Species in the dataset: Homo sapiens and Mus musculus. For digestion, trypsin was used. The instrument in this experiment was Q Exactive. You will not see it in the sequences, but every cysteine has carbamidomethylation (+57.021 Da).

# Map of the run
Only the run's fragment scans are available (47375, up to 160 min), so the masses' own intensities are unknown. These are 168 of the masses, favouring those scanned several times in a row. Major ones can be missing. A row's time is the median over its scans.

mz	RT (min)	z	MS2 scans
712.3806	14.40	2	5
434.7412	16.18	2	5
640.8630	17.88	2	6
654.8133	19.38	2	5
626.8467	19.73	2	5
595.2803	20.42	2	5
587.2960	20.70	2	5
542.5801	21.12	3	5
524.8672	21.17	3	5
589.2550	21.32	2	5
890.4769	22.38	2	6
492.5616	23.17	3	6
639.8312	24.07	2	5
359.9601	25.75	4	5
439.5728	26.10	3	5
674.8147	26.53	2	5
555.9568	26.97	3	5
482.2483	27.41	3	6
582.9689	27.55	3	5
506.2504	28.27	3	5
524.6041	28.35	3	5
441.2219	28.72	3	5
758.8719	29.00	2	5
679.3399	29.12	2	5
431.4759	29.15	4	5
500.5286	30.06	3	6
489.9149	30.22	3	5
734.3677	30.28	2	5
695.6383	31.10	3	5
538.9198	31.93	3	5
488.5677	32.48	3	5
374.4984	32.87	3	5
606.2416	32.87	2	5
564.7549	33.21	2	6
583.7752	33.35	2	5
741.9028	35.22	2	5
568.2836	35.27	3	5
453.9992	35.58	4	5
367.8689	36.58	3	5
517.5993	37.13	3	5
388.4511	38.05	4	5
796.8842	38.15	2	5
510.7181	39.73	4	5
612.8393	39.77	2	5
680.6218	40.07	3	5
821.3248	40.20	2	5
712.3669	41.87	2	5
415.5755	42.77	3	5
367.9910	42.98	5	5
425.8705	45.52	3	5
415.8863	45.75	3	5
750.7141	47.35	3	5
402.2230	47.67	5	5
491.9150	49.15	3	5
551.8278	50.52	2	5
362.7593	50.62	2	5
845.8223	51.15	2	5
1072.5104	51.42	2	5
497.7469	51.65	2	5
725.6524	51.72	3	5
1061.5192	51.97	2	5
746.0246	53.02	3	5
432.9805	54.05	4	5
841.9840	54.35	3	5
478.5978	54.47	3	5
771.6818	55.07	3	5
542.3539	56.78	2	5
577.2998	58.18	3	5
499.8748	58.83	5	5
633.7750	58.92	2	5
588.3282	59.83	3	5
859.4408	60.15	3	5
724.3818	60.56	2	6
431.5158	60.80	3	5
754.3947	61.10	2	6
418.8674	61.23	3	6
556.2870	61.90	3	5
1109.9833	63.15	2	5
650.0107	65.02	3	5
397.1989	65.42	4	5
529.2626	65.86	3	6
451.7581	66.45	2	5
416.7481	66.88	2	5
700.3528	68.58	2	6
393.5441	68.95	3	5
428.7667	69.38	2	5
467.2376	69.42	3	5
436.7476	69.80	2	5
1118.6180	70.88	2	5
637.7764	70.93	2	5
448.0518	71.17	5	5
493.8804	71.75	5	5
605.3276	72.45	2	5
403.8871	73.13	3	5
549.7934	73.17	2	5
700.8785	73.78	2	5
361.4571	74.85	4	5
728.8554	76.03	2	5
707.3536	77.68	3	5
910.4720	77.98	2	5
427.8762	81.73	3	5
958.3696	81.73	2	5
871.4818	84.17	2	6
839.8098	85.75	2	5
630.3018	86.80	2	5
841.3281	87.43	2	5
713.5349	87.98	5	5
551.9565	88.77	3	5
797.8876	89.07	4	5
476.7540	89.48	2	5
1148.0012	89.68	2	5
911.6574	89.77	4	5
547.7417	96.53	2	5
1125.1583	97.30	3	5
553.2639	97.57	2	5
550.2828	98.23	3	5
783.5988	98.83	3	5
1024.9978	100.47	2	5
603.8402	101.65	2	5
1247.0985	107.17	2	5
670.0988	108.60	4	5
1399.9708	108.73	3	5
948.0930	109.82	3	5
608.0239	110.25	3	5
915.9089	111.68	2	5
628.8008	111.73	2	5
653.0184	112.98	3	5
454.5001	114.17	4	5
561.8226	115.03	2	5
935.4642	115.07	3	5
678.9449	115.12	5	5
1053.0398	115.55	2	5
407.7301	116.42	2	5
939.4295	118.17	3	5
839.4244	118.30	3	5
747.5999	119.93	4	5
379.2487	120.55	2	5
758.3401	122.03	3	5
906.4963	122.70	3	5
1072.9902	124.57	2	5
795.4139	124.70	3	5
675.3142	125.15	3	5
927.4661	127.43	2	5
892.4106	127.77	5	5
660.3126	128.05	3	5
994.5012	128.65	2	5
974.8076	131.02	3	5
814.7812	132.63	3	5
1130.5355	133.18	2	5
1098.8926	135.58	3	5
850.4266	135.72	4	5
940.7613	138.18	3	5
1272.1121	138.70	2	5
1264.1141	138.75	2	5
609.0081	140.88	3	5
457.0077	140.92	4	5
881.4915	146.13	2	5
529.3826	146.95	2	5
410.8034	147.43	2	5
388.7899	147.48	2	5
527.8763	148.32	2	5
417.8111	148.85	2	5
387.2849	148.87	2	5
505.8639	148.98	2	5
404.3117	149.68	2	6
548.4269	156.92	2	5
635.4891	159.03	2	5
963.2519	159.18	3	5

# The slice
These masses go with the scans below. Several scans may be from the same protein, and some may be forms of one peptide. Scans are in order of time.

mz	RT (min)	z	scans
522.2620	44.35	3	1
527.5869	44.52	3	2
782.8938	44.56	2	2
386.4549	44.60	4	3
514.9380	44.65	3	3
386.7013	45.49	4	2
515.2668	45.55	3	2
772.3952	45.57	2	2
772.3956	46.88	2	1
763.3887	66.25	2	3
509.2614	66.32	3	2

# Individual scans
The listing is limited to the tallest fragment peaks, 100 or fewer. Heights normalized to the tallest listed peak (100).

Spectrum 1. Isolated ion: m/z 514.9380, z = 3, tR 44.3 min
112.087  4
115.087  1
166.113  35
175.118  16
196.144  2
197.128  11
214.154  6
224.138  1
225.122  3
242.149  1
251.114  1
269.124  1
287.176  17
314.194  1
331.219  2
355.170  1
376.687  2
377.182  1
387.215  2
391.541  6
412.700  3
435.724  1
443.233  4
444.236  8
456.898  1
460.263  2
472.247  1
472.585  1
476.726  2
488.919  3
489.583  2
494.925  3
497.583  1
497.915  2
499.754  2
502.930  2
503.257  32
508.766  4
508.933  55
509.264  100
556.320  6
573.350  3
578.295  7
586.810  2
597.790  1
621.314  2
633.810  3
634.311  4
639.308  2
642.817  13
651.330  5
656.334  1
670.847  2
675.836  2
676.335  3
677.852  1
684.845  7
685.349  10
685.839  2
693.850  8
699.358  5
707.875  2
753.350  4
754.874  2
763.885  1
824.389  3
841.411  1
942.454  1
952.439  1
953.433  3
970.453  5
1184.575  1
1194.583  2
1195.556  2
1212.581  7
Assignments:
| m/z | ion |
|---|---|
| 112.087 | imm. R-NH3 |
| 166.113 | y2 2+ |
| 175.118 | y1 |
| 214.154 | a2 |
| 224.138 | b2-H2O |
| 225.122 | b2-NH3 |
| 242.149 | b2 |
| 287.176 | y4 2+ |
| 314.194 | y2-NH3 |
| 331.219 | y2 |
| 376.687 | b6-H2O 2+ |
| 377.182 | b6-NH3 2+ |
| 387.215 | y6 2+ |
| 391.541 | y9 3+ |
| 412.700 | b7-NH3 2+ |
| 435.724 | y7-NH3 2+ |
| 443.233 | y3-NH3 |
| 444.236 | y7 2+ |
| 460.263 | y3 |
| 472.247 | y11 3+ |
| 472.585 | y11 3+ M+1 |
| 476.726 | b8-H2O 2+ |
| 499.754 | y8-H2O 2+ |
| 508.933 | p-H2O 3+ |
| 509.264 | p-NH3 3+ |
| 556.320 | y4-NH3 |
| 573.350 | y4 |
| 578.295 | y9-NH3 2+ |
| 586.810 | y9 2+ |
| 597.790 | b10-H2O 2+ |
| 639.308 | b5-NH3 |
| 642.817 | y10-NH3 2+ |
| 651.330 | y10 2+ |
| 656.334 | b5 |
| 675.836 | b11-H2O 2+ |
| 676.335 | b11-NH3 2+ |
| 684.845 | b11 2+ |
| 685.349 | b11 2+ M+1 |
| 699.358 | y11-NH3 2+ |
| 707.875 | y11 2+ |
| 753.350 | b6-NH3 |
| 824.389 | b7-NH3 |
| 841.411 | b7 |
| 952.439 | b8-H2O |
| 953.433 | b8-NH3 |
| 970.453 | b8 |
| 1195.556 | b10-NH3 |
| 1212.581 | b10 |
Leading candidate: QLERENAELERR 0.99

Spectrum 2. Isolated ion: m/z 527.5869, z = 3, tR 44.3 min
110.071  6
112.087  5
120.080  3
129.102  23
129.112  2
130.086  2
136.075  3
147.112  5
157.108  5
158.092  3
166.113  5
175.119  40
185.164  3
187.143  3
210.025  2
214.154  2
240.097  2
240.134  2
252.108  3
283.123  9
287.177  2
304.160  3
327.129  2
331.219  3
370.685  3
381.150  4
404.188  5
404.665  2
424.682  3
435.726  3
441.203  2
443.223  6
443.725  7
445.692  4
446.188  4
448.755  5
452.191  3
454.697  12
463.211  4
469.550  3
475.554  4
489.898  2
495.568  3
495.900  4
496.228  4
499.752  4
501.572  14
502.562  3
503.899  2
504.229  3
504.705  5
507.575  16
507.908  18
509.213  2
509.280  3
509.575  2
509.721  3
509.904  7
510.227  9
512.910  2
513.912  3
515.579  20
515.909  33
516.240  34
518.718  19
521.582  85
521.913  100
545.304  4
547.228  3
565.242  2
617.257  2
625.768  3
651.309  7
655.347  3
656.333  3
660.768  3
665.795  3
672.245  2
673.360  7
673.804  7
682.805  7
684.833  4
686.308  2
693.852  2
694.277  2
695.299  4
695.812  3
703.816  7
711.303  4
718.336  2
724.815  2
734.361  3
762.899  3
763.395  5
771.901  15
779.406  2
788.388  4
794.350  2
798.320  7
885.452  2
Assignments: none made
Leading candidate: no reliable match

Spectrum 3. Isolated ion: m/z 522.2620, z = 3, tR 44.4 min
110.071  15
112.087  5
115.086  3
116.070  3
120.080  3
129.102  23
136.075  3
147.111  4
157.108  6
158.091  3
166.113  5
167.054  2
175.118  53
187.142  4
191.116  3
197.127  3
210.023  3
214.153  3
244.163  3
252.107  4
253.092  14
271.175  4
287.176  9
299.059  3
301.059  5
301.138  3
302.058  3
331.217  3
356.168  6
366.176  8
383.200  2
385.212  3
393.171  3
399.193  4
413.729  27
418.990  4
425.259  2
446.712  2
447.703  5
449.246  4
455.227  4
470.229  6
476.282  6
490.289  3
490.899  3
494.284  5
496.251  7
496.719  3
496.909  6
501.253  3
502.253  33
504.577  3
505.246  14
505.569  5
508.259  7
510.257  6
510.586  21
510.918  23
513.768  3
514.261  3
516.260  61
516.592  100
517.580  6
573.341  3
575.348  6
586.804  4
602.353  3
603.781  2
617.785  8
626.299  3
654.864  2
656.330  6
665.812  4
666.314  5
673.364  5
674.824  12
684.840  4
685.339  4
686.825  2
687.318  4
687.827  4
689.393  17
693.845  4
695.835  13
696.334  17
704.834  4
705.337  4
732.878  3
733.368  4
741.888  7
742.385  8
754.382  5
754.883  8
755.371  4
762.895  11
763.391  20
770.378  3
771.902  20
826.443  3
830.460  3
Assignments: none made
Leading candidate: unassigned

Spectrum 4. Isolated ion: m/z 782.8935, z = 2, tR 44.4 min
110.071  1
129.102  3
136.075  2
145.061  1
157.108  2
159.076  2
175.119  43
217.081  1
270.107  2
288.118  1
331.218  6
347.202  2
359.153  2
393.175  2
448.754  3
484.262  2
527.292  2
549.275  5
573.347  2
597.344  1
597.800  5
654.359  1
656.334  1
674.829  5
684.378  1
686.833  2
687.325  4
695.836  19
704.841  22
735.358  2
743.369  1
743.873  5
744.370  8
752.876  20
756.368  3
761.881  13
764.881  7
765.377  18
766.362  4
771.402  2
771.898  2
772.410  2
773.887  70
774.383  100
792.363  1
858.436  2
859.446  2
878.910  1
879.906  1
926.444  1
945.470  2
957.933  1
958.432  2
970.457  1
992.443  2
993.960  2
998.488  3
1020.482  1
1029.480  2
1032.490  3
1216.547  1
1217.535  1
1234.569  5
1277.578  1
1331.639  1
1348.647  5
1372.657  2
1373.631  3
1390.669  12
Relative to scan 1, the neutral mass is about 21.98 Da heavier. Recurring here: scan 1's y1, y2 and y4. Moved by the same mass, divided by the ion's charge: that scan's b8 to 992.443, b10 to 1234.569, b11 2+ to 695.836.
Assignments:
| m/z | ion |
|---|---|
| 157.108 | y1-H2O |
| 175.119 | y1 |
| 331.218 | y2 |
| 393.175 | b3 |
| 549.275 | b4 |
| 573.347 | y4 |
| 684.378 | y5-H2O |
| 686.833 | b11-H2O 2+ |
| 687.325 | b11-NH3 2+ |
| 695.836 | b11 2+ |
| 773.887 | p-H2O 2+ |
| 774.383 | p-NH3 2+ |
| 792.363 | b6 |
| 992.443 | b8 |
| 1216.547 | b10-H2O |
| 1217.535 | b10-NH3 |
| 1234.569 | b10 |
| 1372.657 | b11-H2O |
| 1373.631 | b11-NH3 |
| 1390.669 | b11 |
Leading candidate: QLERENAELERR with a sodium ion in place of a proton (+21.982 Da) (unlocalised) 0.90

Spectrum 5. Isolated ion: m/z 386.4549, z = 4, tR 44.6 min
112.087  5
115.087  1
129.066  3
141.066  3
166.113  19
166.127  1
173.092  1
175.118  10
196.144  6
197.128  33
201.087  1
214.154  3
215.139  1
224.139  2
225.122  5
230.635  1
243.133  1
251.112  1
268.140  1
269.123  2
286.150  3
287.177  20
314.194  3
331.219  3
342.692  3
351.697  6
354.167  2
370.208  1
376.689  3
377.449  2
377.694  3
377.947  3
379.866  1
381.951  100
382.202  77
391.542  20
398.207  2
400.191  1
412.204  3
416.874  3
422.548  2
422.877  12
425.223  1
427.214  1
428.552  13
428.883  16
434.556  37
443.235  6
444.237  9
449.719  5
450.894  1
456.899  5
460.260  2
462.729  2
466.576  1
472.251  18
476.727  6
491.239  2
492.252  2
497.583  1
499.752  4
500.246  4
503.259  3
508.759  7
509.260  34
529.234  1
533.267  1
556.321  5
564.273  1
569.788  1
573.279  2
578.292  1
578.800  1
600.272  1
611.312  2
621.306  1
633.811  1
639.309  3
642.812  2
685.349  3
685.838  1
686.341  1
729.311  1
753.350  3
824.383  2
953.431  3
The same neutral mass as scan 1, in a different charge state and at about the same time. Shared peaks include that scan's y1, y2, y2 2+, y3, y4 2+, y7 2+, y9 3+ and y11 3+.
Assignments:
| m/z | ion |
|---|---|
| 112.087 | imm. R-NH3 |
| 166.113 | y2 2+ |
| 173.092 | internal-AE-CO |
| 175.118 | y1 |
| 201.087 | internal-AE |
| 214.154 | a2 |
| 215.139 | internal-LE-CO |
| 224.139 | b2-H2O |
| 225.122 | b2-NH3 |
| 230.635 | y3 2+ |
| 243.133 | internal-LE |
| 268.140 | internal-ER-H2O |
| 286.150 | internal-ER |
| 287.177 | y4 2+ |
| 314.194 | y2-NH3 |
| 331.219 | y2 |
| 342.692 | y5-H2O 2+ |
| 351.697 | y5 2+ |
| 354.167 | b3-NH3 |
| 376.689 | b6-H2O 2+ |
| 381.951 | p-H2O 4+ |
| 382.202 | p-NH3 4+ |
| 391.542 | y9 3+ |
| 400.191 | internal-REN |
| 412.204 | b7-H2O 2+ |
| 434.556 | y10 3+ |
| 443.235 | y3-NH3 |
| 444.237 | y7 2+ |
| 456.899 | b11 3+ |
| 460.260 | y3 |
| 472.251 | y11 3+ |
| 476.727 | b8-H2O 2+ |
| 499.752 | y8-H2O 2+ |
| 500.246 | y8-NH3 2+ |
| 508.759 | y8 2+ |
| 529.234 | internal-EREN |
| 533.267 | b9-H2O 2+ |
| 556.321 | y4-NH3 |
| 578.292 | y9-NH3 2+ |
| 639.309 | b5-NH3 |
| 642.812 | y10-NH3 2+ |
| 753.350 | b6-NH3 |
| 824.383 | b7-NH3 |
| 953.431 | b8-NH3 |
Leading candidate: QLERENAELERR 0.99

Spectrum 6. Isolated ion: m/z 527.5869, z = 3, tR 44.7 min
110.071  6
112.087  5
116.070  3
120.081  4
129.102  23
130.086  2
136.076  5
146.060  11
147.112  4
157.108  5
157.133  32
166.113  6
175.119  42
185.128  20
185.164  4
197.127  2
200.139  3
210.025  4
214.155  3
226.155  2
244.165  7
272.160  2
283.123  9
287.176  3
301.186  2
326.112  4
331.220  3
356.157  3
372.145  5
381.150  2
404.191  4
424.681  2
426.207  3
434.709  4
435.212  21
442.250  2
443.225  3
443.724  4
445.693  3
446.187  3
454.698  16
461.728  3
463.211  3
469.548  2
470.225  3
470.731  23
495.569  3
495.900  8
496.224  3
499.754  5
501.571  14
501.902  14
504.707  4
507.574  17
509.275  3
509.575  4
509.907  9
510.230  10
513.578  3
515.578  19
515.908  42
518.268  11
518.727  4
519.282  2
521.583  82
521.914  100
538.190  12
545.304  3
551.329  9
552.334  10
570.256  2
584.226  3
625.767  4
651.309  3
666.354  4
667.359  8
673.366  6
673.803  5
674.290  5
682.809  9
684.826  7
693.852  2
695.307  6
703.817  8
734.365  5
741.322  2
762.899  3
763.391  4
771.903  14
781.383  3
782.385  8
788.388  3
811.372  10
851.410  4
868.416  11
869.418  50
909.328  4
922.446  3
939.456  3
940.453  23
Assignments: none made
Leading candidate: unassigned

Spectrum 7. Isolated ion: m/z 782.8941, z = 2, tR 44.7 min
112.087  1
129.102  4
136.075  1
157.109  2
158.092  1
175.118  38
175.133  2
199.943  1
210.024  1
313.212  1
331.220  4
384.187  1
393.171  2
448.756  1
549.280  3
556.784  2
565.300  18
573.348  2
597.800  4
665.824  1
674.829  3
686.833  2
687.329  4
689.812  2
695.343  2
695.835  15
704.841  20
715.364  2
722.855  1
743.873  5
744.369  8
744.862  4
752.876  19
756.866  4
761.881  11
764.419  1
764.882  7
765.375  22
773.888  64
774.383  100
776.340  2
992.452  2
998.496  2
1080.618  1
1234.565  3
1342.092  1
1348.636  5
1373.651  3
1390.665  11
Assignments:
| m/z | ion |
|---|---|
| 112.087 | imm. R-NH3 |
| 157.109 | y1-H2O |
| 158.092 | y1-NH3 |
| 175.118 | y1 |
| 313.212 | y2-H2O |
| 331.220 | y2 |
| 393.171 | b3 |
| 549.280 | b4 |
| 573.348 | y4 |
| 686.833 | b11-H2O 2+ |
| 687.329 | b11-NH3 2+ |
| 695.835 | b11 2+ |
| 773.888 | p-H2O 2+ |
| 774.383 | p-NH3 2+ |
| 992.452 | b8 |
| 998.496 | y8-H2O |
| 1234.565 | b10 |
| 1373.651 | b11-NH3 |
| 1390.665 | b11 |
Leading candidate: QLERENAELERR and a sodium ion in place of a proton (+21.982 Da), position not fixed by the fragments 0.40

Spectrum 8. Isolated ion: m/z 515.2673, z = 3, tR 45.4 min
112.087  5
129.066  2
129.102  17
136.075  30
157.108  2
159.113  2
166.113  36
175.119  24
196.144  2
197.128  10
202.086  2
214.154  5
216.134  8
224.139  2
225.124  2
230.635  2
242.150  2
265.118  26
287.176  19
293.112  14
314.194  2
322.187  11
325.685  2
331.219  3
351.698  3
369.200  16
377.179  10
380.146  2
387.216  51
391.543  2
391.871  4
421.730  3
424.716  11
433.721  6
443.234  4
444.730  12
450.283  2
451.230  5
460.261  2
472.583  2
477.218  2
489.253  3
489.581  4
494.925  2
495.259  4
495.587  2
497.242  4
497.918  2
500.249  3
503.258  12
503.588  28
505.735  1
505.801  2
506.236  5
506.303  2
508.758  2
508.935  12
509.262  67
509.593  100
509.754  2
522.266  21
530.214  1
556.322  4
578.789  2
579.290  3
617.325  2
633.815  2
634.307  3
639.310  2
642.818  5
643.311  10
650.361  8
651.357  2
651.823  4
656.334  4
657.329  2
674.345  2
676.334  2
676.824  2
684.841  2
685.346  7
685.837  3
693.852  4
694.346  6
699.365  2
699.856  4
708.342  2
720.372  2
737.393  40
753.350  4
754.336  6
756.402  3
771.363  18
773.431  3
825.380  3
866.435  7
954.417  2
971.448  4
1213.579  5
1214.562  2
Compared with scan 1, the neutral mass is about 0.99 Da heavier. The peaks in common include that scan's b2, b5, y1, y2, y2 2+, y3, y4 2+ and y6 2+. Moved by the same mass, divided by the ion's charge: that scan's b8 to 971.448, b10 to 1213.579, y7 2+ to 444.730, y9 3+ to 391.871, y10 2+ to 651.823.
Assignments:
| m/z | ion |
|---|---|
| 112.087 | imm. R-NH3 |
| 157.108 | y1-H2O |
| 166.113 | y2 2+ |
| 175.119 | y1 |
| 214.154 | a2 |
| 224.139 | b2-H2O |
| 225.124 | b2-NH3 |
| 230.635 | y3 2+ |
| 242.150 | b2 |
| 287.176 | y4 2+ |
| 314.194 | y2-NH3 |
| 331.219 | y2 |
| 351.698 | y5 2+ |
| 377.179 | b6-H2O 2+ |
| 387.216 | y6 2+ |
| 391.871 | y9 3+ |
| 443.234 | y3-NH3 |
| 444.730 | y7 2+ |
| 460.261 | y3 |
| 477.218 | b8-H2O 2+ |
| 500.249 | y8-H2O 2+ |
| 509.262 | p-H2O 3+ |
| 509.593 | p-NH3 3+ |
| 556.322 | y4-NH3 |
| 578.789 | y9-NH3 2+ |
| 579.290 | y9-NH3 2+ M+1 |
| 639.310 | b5-NH3 |
| 642.818 | y10-H2O 2+ |
| 643.311 | y10-NH3 2+ |
| 651.823 | y10 2+ |
| 656.334 | b5 |
| 676.334 | b11-H2O 2+ |
| 676.824 | b11-NH3 2+ |
| 699.365 | y11-H2O 2+ |
| 699.856 | y11-NH3 2+ |
| 753.350 | b6-H2O |
| 754.336 | b6-NH3 |
| 756.402 | y6-NH3 |
| 771.363 | b6 |
| 773.431 | y6 |
| 825.380 | b7-NH3 |
| 954.417 | b8-NH3 |
| 971.448 | b8 |
| 1213.579 | b10 |
Leading candidate: QLEREN(+0.98)AELERR 0.99

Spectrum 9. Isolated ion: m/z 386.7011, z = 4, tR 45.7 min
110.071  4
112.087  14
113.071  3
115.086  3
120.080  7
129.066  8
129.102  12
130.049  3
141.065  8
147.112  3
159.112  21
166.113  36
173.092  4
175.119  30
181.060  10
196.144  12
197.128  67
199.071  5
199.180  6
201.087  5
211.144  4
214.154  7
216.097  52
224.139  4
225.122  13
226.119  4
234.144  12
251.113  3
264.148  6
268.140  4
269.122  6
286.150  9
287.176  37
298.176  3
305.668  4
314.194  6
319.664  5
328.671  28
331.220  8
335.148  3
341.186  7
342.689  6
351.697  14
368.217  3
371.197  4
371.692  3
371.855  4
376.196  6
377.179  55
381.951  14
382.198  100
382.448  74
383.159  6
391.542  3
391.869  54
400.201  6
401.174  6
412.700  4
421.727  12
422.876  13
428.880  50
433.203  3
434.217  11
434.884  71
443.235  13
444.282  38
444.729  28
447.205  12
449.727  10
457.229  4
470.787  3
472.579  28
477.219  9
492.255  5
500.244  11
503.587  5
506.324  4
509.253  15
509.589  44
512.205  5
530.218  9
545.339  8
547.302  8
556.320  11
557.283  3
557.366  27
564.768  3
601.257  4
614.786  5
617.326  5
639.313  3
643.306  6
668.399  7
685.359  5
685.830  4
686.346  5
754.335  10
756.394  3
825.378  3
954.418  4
Same neutral mass as scan 8, at another charge and at about the same time. The peaks in common include that scan's y1, y2, y2 2+, y4 2+, y5 2+, y7 2+ and y9 3+.
Assignments:
| m/z | ion |
|---|---|
| 112.087 | imm. R-NH3 |
| 166.113 | y2 2+ |
| 173.092 | internal-AE-CO |
| 175.119 | y1 |
| 201.087 | internal-AE |
| 214.154 | a2 |
| 224.139 | b2-H2O |
| 225.122 | b2-NH3 |
| 264.148 | b4 2+ |
| 268.140 | internal-ER-H2O |
| 286.150 | internal-ER |
| 287.176 | y4 2+ |
| 314.194 | y2-NH3 |
| 319.664 | b5-H2O 2+ |
| 328.671 | b5 2+ |
| 331.220 | y2 |
| 342.689 | y5-H2O 2+ |
| 351.697 | y5 2+ |
| 377.179 | b6-H2O 2+ |
| 382.198 | p-H2O 4+ |
| 382.448 | p-NH3 4+ |
| 391.869 | y9 3+ |
| 401.174 | internal-REN(+0.98) |
| 412.700 | b7-H2O 2+ |
| 434.884 | y10 3+ |
| 443.235 | y3-NH3 |
| 444.729 | y7 2+ |
| 457.229 | b11 3+ |
| 472.579 | y11 3+ |
| 477.219 | b8-H2O 2+ |
| 500.244 | y8-H2O 2+ |
| 509.253 | y8 2+ |
| 530.218 | internal-EREN(+0.98) |
| 556.320 | y4-NH3 |
| 639.313 | b5-NH3 |
| 643.306 | y10-NH3 2+ |
| 685.359 | y5-NH3 |
| 754.335 | b6-NH3 |
| 756.394 | y6-NH3 |
| 825.378 | b7-NH3 |
| 954.418 | b8-NH3 |
Leading candidate: QLEREN(+0.98)AELERR 0.99

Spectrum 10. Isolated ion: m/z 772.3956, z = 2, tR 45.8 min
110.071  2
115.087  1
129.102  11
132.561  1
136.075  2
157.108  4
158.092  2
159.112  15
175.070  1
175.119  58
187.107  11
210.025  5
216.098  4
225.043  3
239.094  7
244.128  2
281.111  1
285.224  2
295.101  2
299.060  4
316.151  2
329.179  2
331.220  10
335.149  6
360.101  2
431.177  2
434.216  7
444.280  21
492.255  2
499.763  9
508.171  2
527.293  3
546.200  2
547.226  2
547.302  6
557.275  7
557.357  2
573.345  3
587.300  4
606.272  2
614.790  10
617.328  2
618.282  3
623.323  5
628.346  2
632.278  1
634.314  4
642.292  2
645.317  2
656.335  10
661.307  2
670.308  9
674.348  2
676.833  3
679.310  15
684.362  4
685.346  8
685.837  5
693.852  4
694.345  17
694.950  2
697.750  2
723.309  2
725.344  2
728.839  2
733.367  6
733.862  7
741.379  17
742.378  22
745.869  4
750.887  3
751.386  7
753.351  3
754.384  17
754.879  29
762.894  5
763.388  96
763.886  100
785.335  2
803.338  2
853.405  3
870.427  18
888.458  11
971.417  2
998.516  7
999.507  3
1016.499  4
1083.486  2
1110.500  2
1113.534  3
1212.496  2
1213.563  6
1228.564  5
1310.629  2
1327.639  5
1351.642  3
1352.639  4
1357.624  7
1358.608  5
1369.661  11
Assignments:
| m/z | ion |
|---|---|
| 157.108 | y1-H2O |
| 158.092 | y1-NH3 |
| 175.119 | y1 |
| 331.220 | y2 |
| 527.293 | b4 |
| 573.345 | y4 |
| 587.300 | y9 2+ |
| 656.335 | b5 |
| 676.833 | b11-NH3 2+ |
| 685.346 | b11 2+ |
| 753.351 | b6-H2O |
| 763.388 | p-H2O 2+ |
| 763.886 | p-NH3 2+ |
| 870.427 | y7-H2O |
| 888.458 | y7 |
| 1213.563 | b10 |
| 1351.642 | b11-H2O |
| 1352.639 | b11-NH3 |
| 1369.661 | b11 |
Leading candidate: QLEREN(+0.98)AELERR 0.35

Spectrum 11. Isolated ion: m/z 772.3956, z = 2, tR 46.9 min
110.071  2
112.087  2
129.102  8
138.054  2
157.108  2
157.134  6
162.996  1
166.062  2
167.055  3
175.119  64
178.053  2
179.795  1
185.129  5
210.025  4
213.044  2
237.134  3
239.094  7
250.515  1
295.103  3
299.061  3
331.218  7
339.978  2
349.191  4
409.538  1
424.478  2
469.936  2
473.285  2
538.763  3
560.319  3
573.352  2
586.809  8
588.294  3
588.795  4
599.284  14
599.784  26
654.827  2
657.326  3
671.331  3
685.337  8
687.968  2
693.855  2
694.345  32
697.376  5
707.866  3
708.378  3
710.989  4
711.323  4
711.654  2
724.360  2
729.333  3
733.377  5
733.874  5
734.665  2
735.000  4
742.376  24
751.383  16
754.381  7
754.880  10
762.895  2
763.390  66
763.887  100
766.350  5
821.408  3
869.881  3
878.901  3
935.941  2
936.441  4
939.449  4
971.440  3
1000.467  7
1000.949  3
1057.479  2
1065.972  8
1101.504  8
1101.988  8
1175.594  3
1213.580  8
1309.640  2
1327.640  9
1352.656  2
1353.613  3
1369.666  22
The same neutral mass as scan 8, at another charge. A modification may sit on another residue here, which would move the fragments between the two sites. Shared peaks include scan 8's b8, b10, y1 and y2.
Assignments:
| m/z | ion |
|---|---|
| 112.087 | imm. R-NH3 |
| 157.108 | y1-H2O |
| 175.119 | y1 |
| 331.218 | y2 |
| 573.352 | y4 |
| 586.809 | y9 2+ |
| 657.326 | b5 |
| 685.337 | b11 2+ |
| 707.866 | y11 2+ |
| 763.390 | p-H2O 2+ |
| 763.887 | p-NH3 2+ |
| 971.440 | b8 |
| 1213.580 | b10 |
| 1352.656 | b11-NH3 |
| 1369.666 | b11 |
Leading candidate: Q(+0.98)LERENAELERR 0.95

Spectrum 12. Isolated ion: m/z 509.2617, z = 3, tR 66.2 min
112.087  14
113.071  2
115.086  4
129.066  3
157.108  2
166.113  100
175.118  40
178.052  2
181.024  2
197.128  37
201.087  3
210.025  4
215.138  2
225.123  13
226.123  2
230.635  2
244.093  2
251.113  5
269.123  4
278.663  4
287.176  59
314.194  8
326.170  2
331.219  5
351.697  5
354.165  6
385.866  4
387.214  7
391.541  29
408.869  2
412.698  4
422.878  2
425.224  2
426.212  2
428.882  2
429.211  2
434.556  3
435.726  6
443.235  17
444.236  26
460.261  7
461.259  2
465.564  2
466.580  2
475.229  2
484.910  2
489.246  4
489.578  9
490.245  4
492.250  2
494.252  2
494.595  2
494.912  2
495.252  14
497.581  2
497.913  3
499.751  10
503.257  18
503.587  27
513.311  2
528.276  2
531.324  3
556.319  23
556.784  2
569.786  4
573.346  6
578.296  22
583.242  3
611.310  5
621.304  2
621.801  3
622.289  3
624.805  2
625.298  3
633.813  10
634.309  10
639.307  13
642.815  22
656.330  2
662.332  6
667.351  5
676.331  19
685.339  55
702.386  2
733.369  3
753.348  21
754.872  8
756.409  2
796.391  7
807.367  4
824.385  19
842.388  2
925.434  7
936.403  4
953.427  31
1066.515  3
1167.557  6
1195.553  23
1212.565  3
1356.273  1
Relative to scan 5, this peptide measures about 17.03 Da lighter. Shared peaks include scan 5's y2 2+, y3, y3 2+, y4 2+, y5 2+, y7 2+, y9 3+ and y10 3+.
Assignments:
| m/z | ion |
|---|---|
| 112.087 | imm. R-NH3 |
| 157.108 | y1-H2O |
| 166.113 | y2 2+ |
| 175.118 | y1 |
| 197.128 | a2 |
| 201.087 | internal-AE |
| 225.123 | b2 |
| 230.635 | y3 2+ |
| 244.093 | internal-EN |
| 278.663 | y4-NH3 2+ |
| 287.176 | y4 2+ |
| 314.194 | y2-NH3 |
| 326.170 | a3 |
| 331.219 | y2 |
| 351.697 | y5 2+ |
| 354.165 | b3 |
| 387.214 | y6 2+ |
| 391.541 | y9 3+ |
| 412.698 | b7 2+ |
| 434.556 | y10 3+ |
| 435.726 | y7-NH3 2+ |
| 443.235 | y3-NH3 |
| 444.236 | y7 2+ |
| 460.261 | y3 |
| 492.250 | b4-H2O |
| 499.751 | y8-H2O 2+ |
| 503.257 | p-H2O 3+ |
| 503.587 | p-NH3 3+ |
| 528.276 | internal-LERE |
| 556.319 | y4-NH3 |
| 573.346 | y4 |
| 578.296 | y9-NH3 2+ |
| 611.310 | a5 |
| 639.307 | b5 |
| 642.815 | y10-NH3 2+ |
| 676.331 | b11 2+ |
| 702.386 | y5 |
| 753.348 | b6 |
| 796.391 | a7 |
| 807.367 | b7-NH3 |
| 824.385 | b7 |
| 925.434 | a8 |
| 936.403 | b8-NH3 |
| 953.427 | b8 |
| 1066.515 | b9 |
| 1167.557 | a10 |
| 1195.553 | b10 |
Leading candidate: (-17.03)-QLERENAELERR 0.99

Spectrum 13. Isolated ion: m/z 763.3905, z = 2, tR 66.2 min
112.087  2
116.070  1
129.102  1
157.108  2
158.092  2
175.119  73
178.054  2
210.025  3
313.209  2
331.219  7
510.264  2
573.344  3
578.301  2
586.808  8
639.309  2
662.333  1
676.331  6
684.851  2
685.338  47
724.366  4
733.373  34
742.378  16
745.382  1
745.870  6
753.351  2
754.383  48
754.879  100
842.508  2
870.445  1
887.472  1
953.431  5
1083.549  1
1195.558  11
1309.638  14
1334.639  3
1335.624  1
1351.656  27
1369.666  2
Same neutral mass as scan 12, at another charge and at about the same time. Shared peaks include that scan's b5, b6, b8, b10, b11 2+, y1, y2 and y4.
Assignments:
| m/z | ion |
|---|---|
| 112.087 | imm. R-NH3 |
| 157.108 | y1-H2O |
| 158.092 | y1-NH3 |
| 175.119 | y1 |
| 313.209 | y2-H2O |
| 331.219 | y2 |
| 510.264 | b4 |
| 573.344 | y4 |
| 578.301 | y9-NH3 2+ |
| 586.808 | y9 2+ |
| 639.309 | b5 |
| 676.331 | b11 2+ |
| 753.351 | b6 |
| 754.383 | p-H2O 2+ |
| 754.879 | p-NH3 2+ |
| 870.445 | y7-NH3 |
| 887.472 | y7 |
| 953.431 | b8 |
| 1195.558 | b10 |
| 1334.639 | b11-NH3 |
| 1351.656 | b11 |
Leading candidate: (-17.03)-QLERENAELERR 0.99

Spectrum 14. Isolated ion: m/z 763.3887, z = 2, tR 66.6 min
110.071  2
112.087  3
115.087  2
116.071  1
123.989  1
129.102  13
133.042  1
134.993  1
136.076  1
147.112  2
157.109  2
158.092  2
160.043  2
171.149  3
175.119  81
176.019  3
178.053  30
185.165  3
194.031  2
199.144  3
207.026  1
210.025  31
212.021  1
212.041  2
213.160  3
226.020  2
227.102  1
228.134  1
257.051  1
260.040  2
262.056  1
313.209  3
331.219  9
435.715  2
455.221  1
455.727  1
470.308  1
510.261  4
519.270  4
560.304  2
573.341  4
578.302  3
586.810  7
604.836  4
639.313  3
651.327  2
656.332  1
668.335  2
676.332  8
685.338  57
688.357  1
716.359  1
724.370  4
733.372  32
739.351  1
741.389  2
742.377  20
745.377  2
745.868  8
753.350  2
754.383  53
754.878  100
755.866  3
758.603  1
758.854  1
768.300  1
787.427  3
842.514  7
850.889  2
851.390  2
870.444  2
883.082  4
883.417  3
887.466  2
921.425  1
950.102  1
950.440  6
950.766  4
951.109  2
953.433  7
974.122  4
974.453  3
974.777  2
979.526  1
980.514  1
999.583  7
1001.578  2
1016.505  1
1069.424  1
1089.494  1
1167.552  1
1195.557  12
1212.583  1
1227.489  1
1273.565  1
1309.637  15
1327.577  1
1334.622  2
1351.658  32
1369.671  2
The same neutral mass as scan 12, in a different charge state and at about the same time. The peaks in common include that scan's b5, b6, b8, b10, b11 2+, y1, y2 and y4.
Assignments:
| m/z | ion |
|---|---|
| 112.087 | imm. R-NH3 |
| 157.109 | y1-H2O |
| 158.092 | y1-NH3 |
| 175.119 | y1 |
| 313.209 | y2-H2O |
| 331.219 | y2 |
| 510.261 | b4 |
| 573.341 | y4 |
| 578.302 | y9-NH3 2+ |
| 586.810 | y9 2+ |
| 639.313 | b5 |
| 651.327 | y10 2+ |
| 676.332 | b11 2+ |
| 753.350 | b6 |
| 754.383 | p-H2O 2+ |
| 754.878 | p-NH3 2+ |
| 870.444 | y7-NH3 |
| 887.466 | y7 |
| 953.433 | b8 |
| 1016.505 | y8 |
| 1195.557 | b10 |
| 1334.622 | b11-NH3 |
| 1351.658 | b11 |
Leading candidate: (-17.03)-QLERENAELERR 0.99

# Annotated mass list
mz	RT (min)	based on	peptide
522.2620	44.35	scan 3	unassigned
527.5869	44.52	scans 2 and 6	unassigned
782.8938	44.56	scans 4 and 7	QLERENAELERR, carrying a sodium ion in place of a proton (+21.982 Da) at an undetermined site
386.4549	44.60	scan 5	QLERENAELERR
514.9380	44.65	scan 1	QLERENAELERR
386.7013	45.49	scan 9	QLEREN(+0.98)AELERR
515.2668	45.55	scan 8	QLEREN(+0.98)AELERR
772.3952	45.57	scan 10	QLEREN(+0.98)AELERR (only a guess)
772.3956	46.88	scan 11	Q(+0.98)LERENAELERR
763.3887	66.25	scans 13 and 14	(-17.03)-QLERENAELERR
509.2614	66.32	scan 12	(-17.03)-QLERENAELERR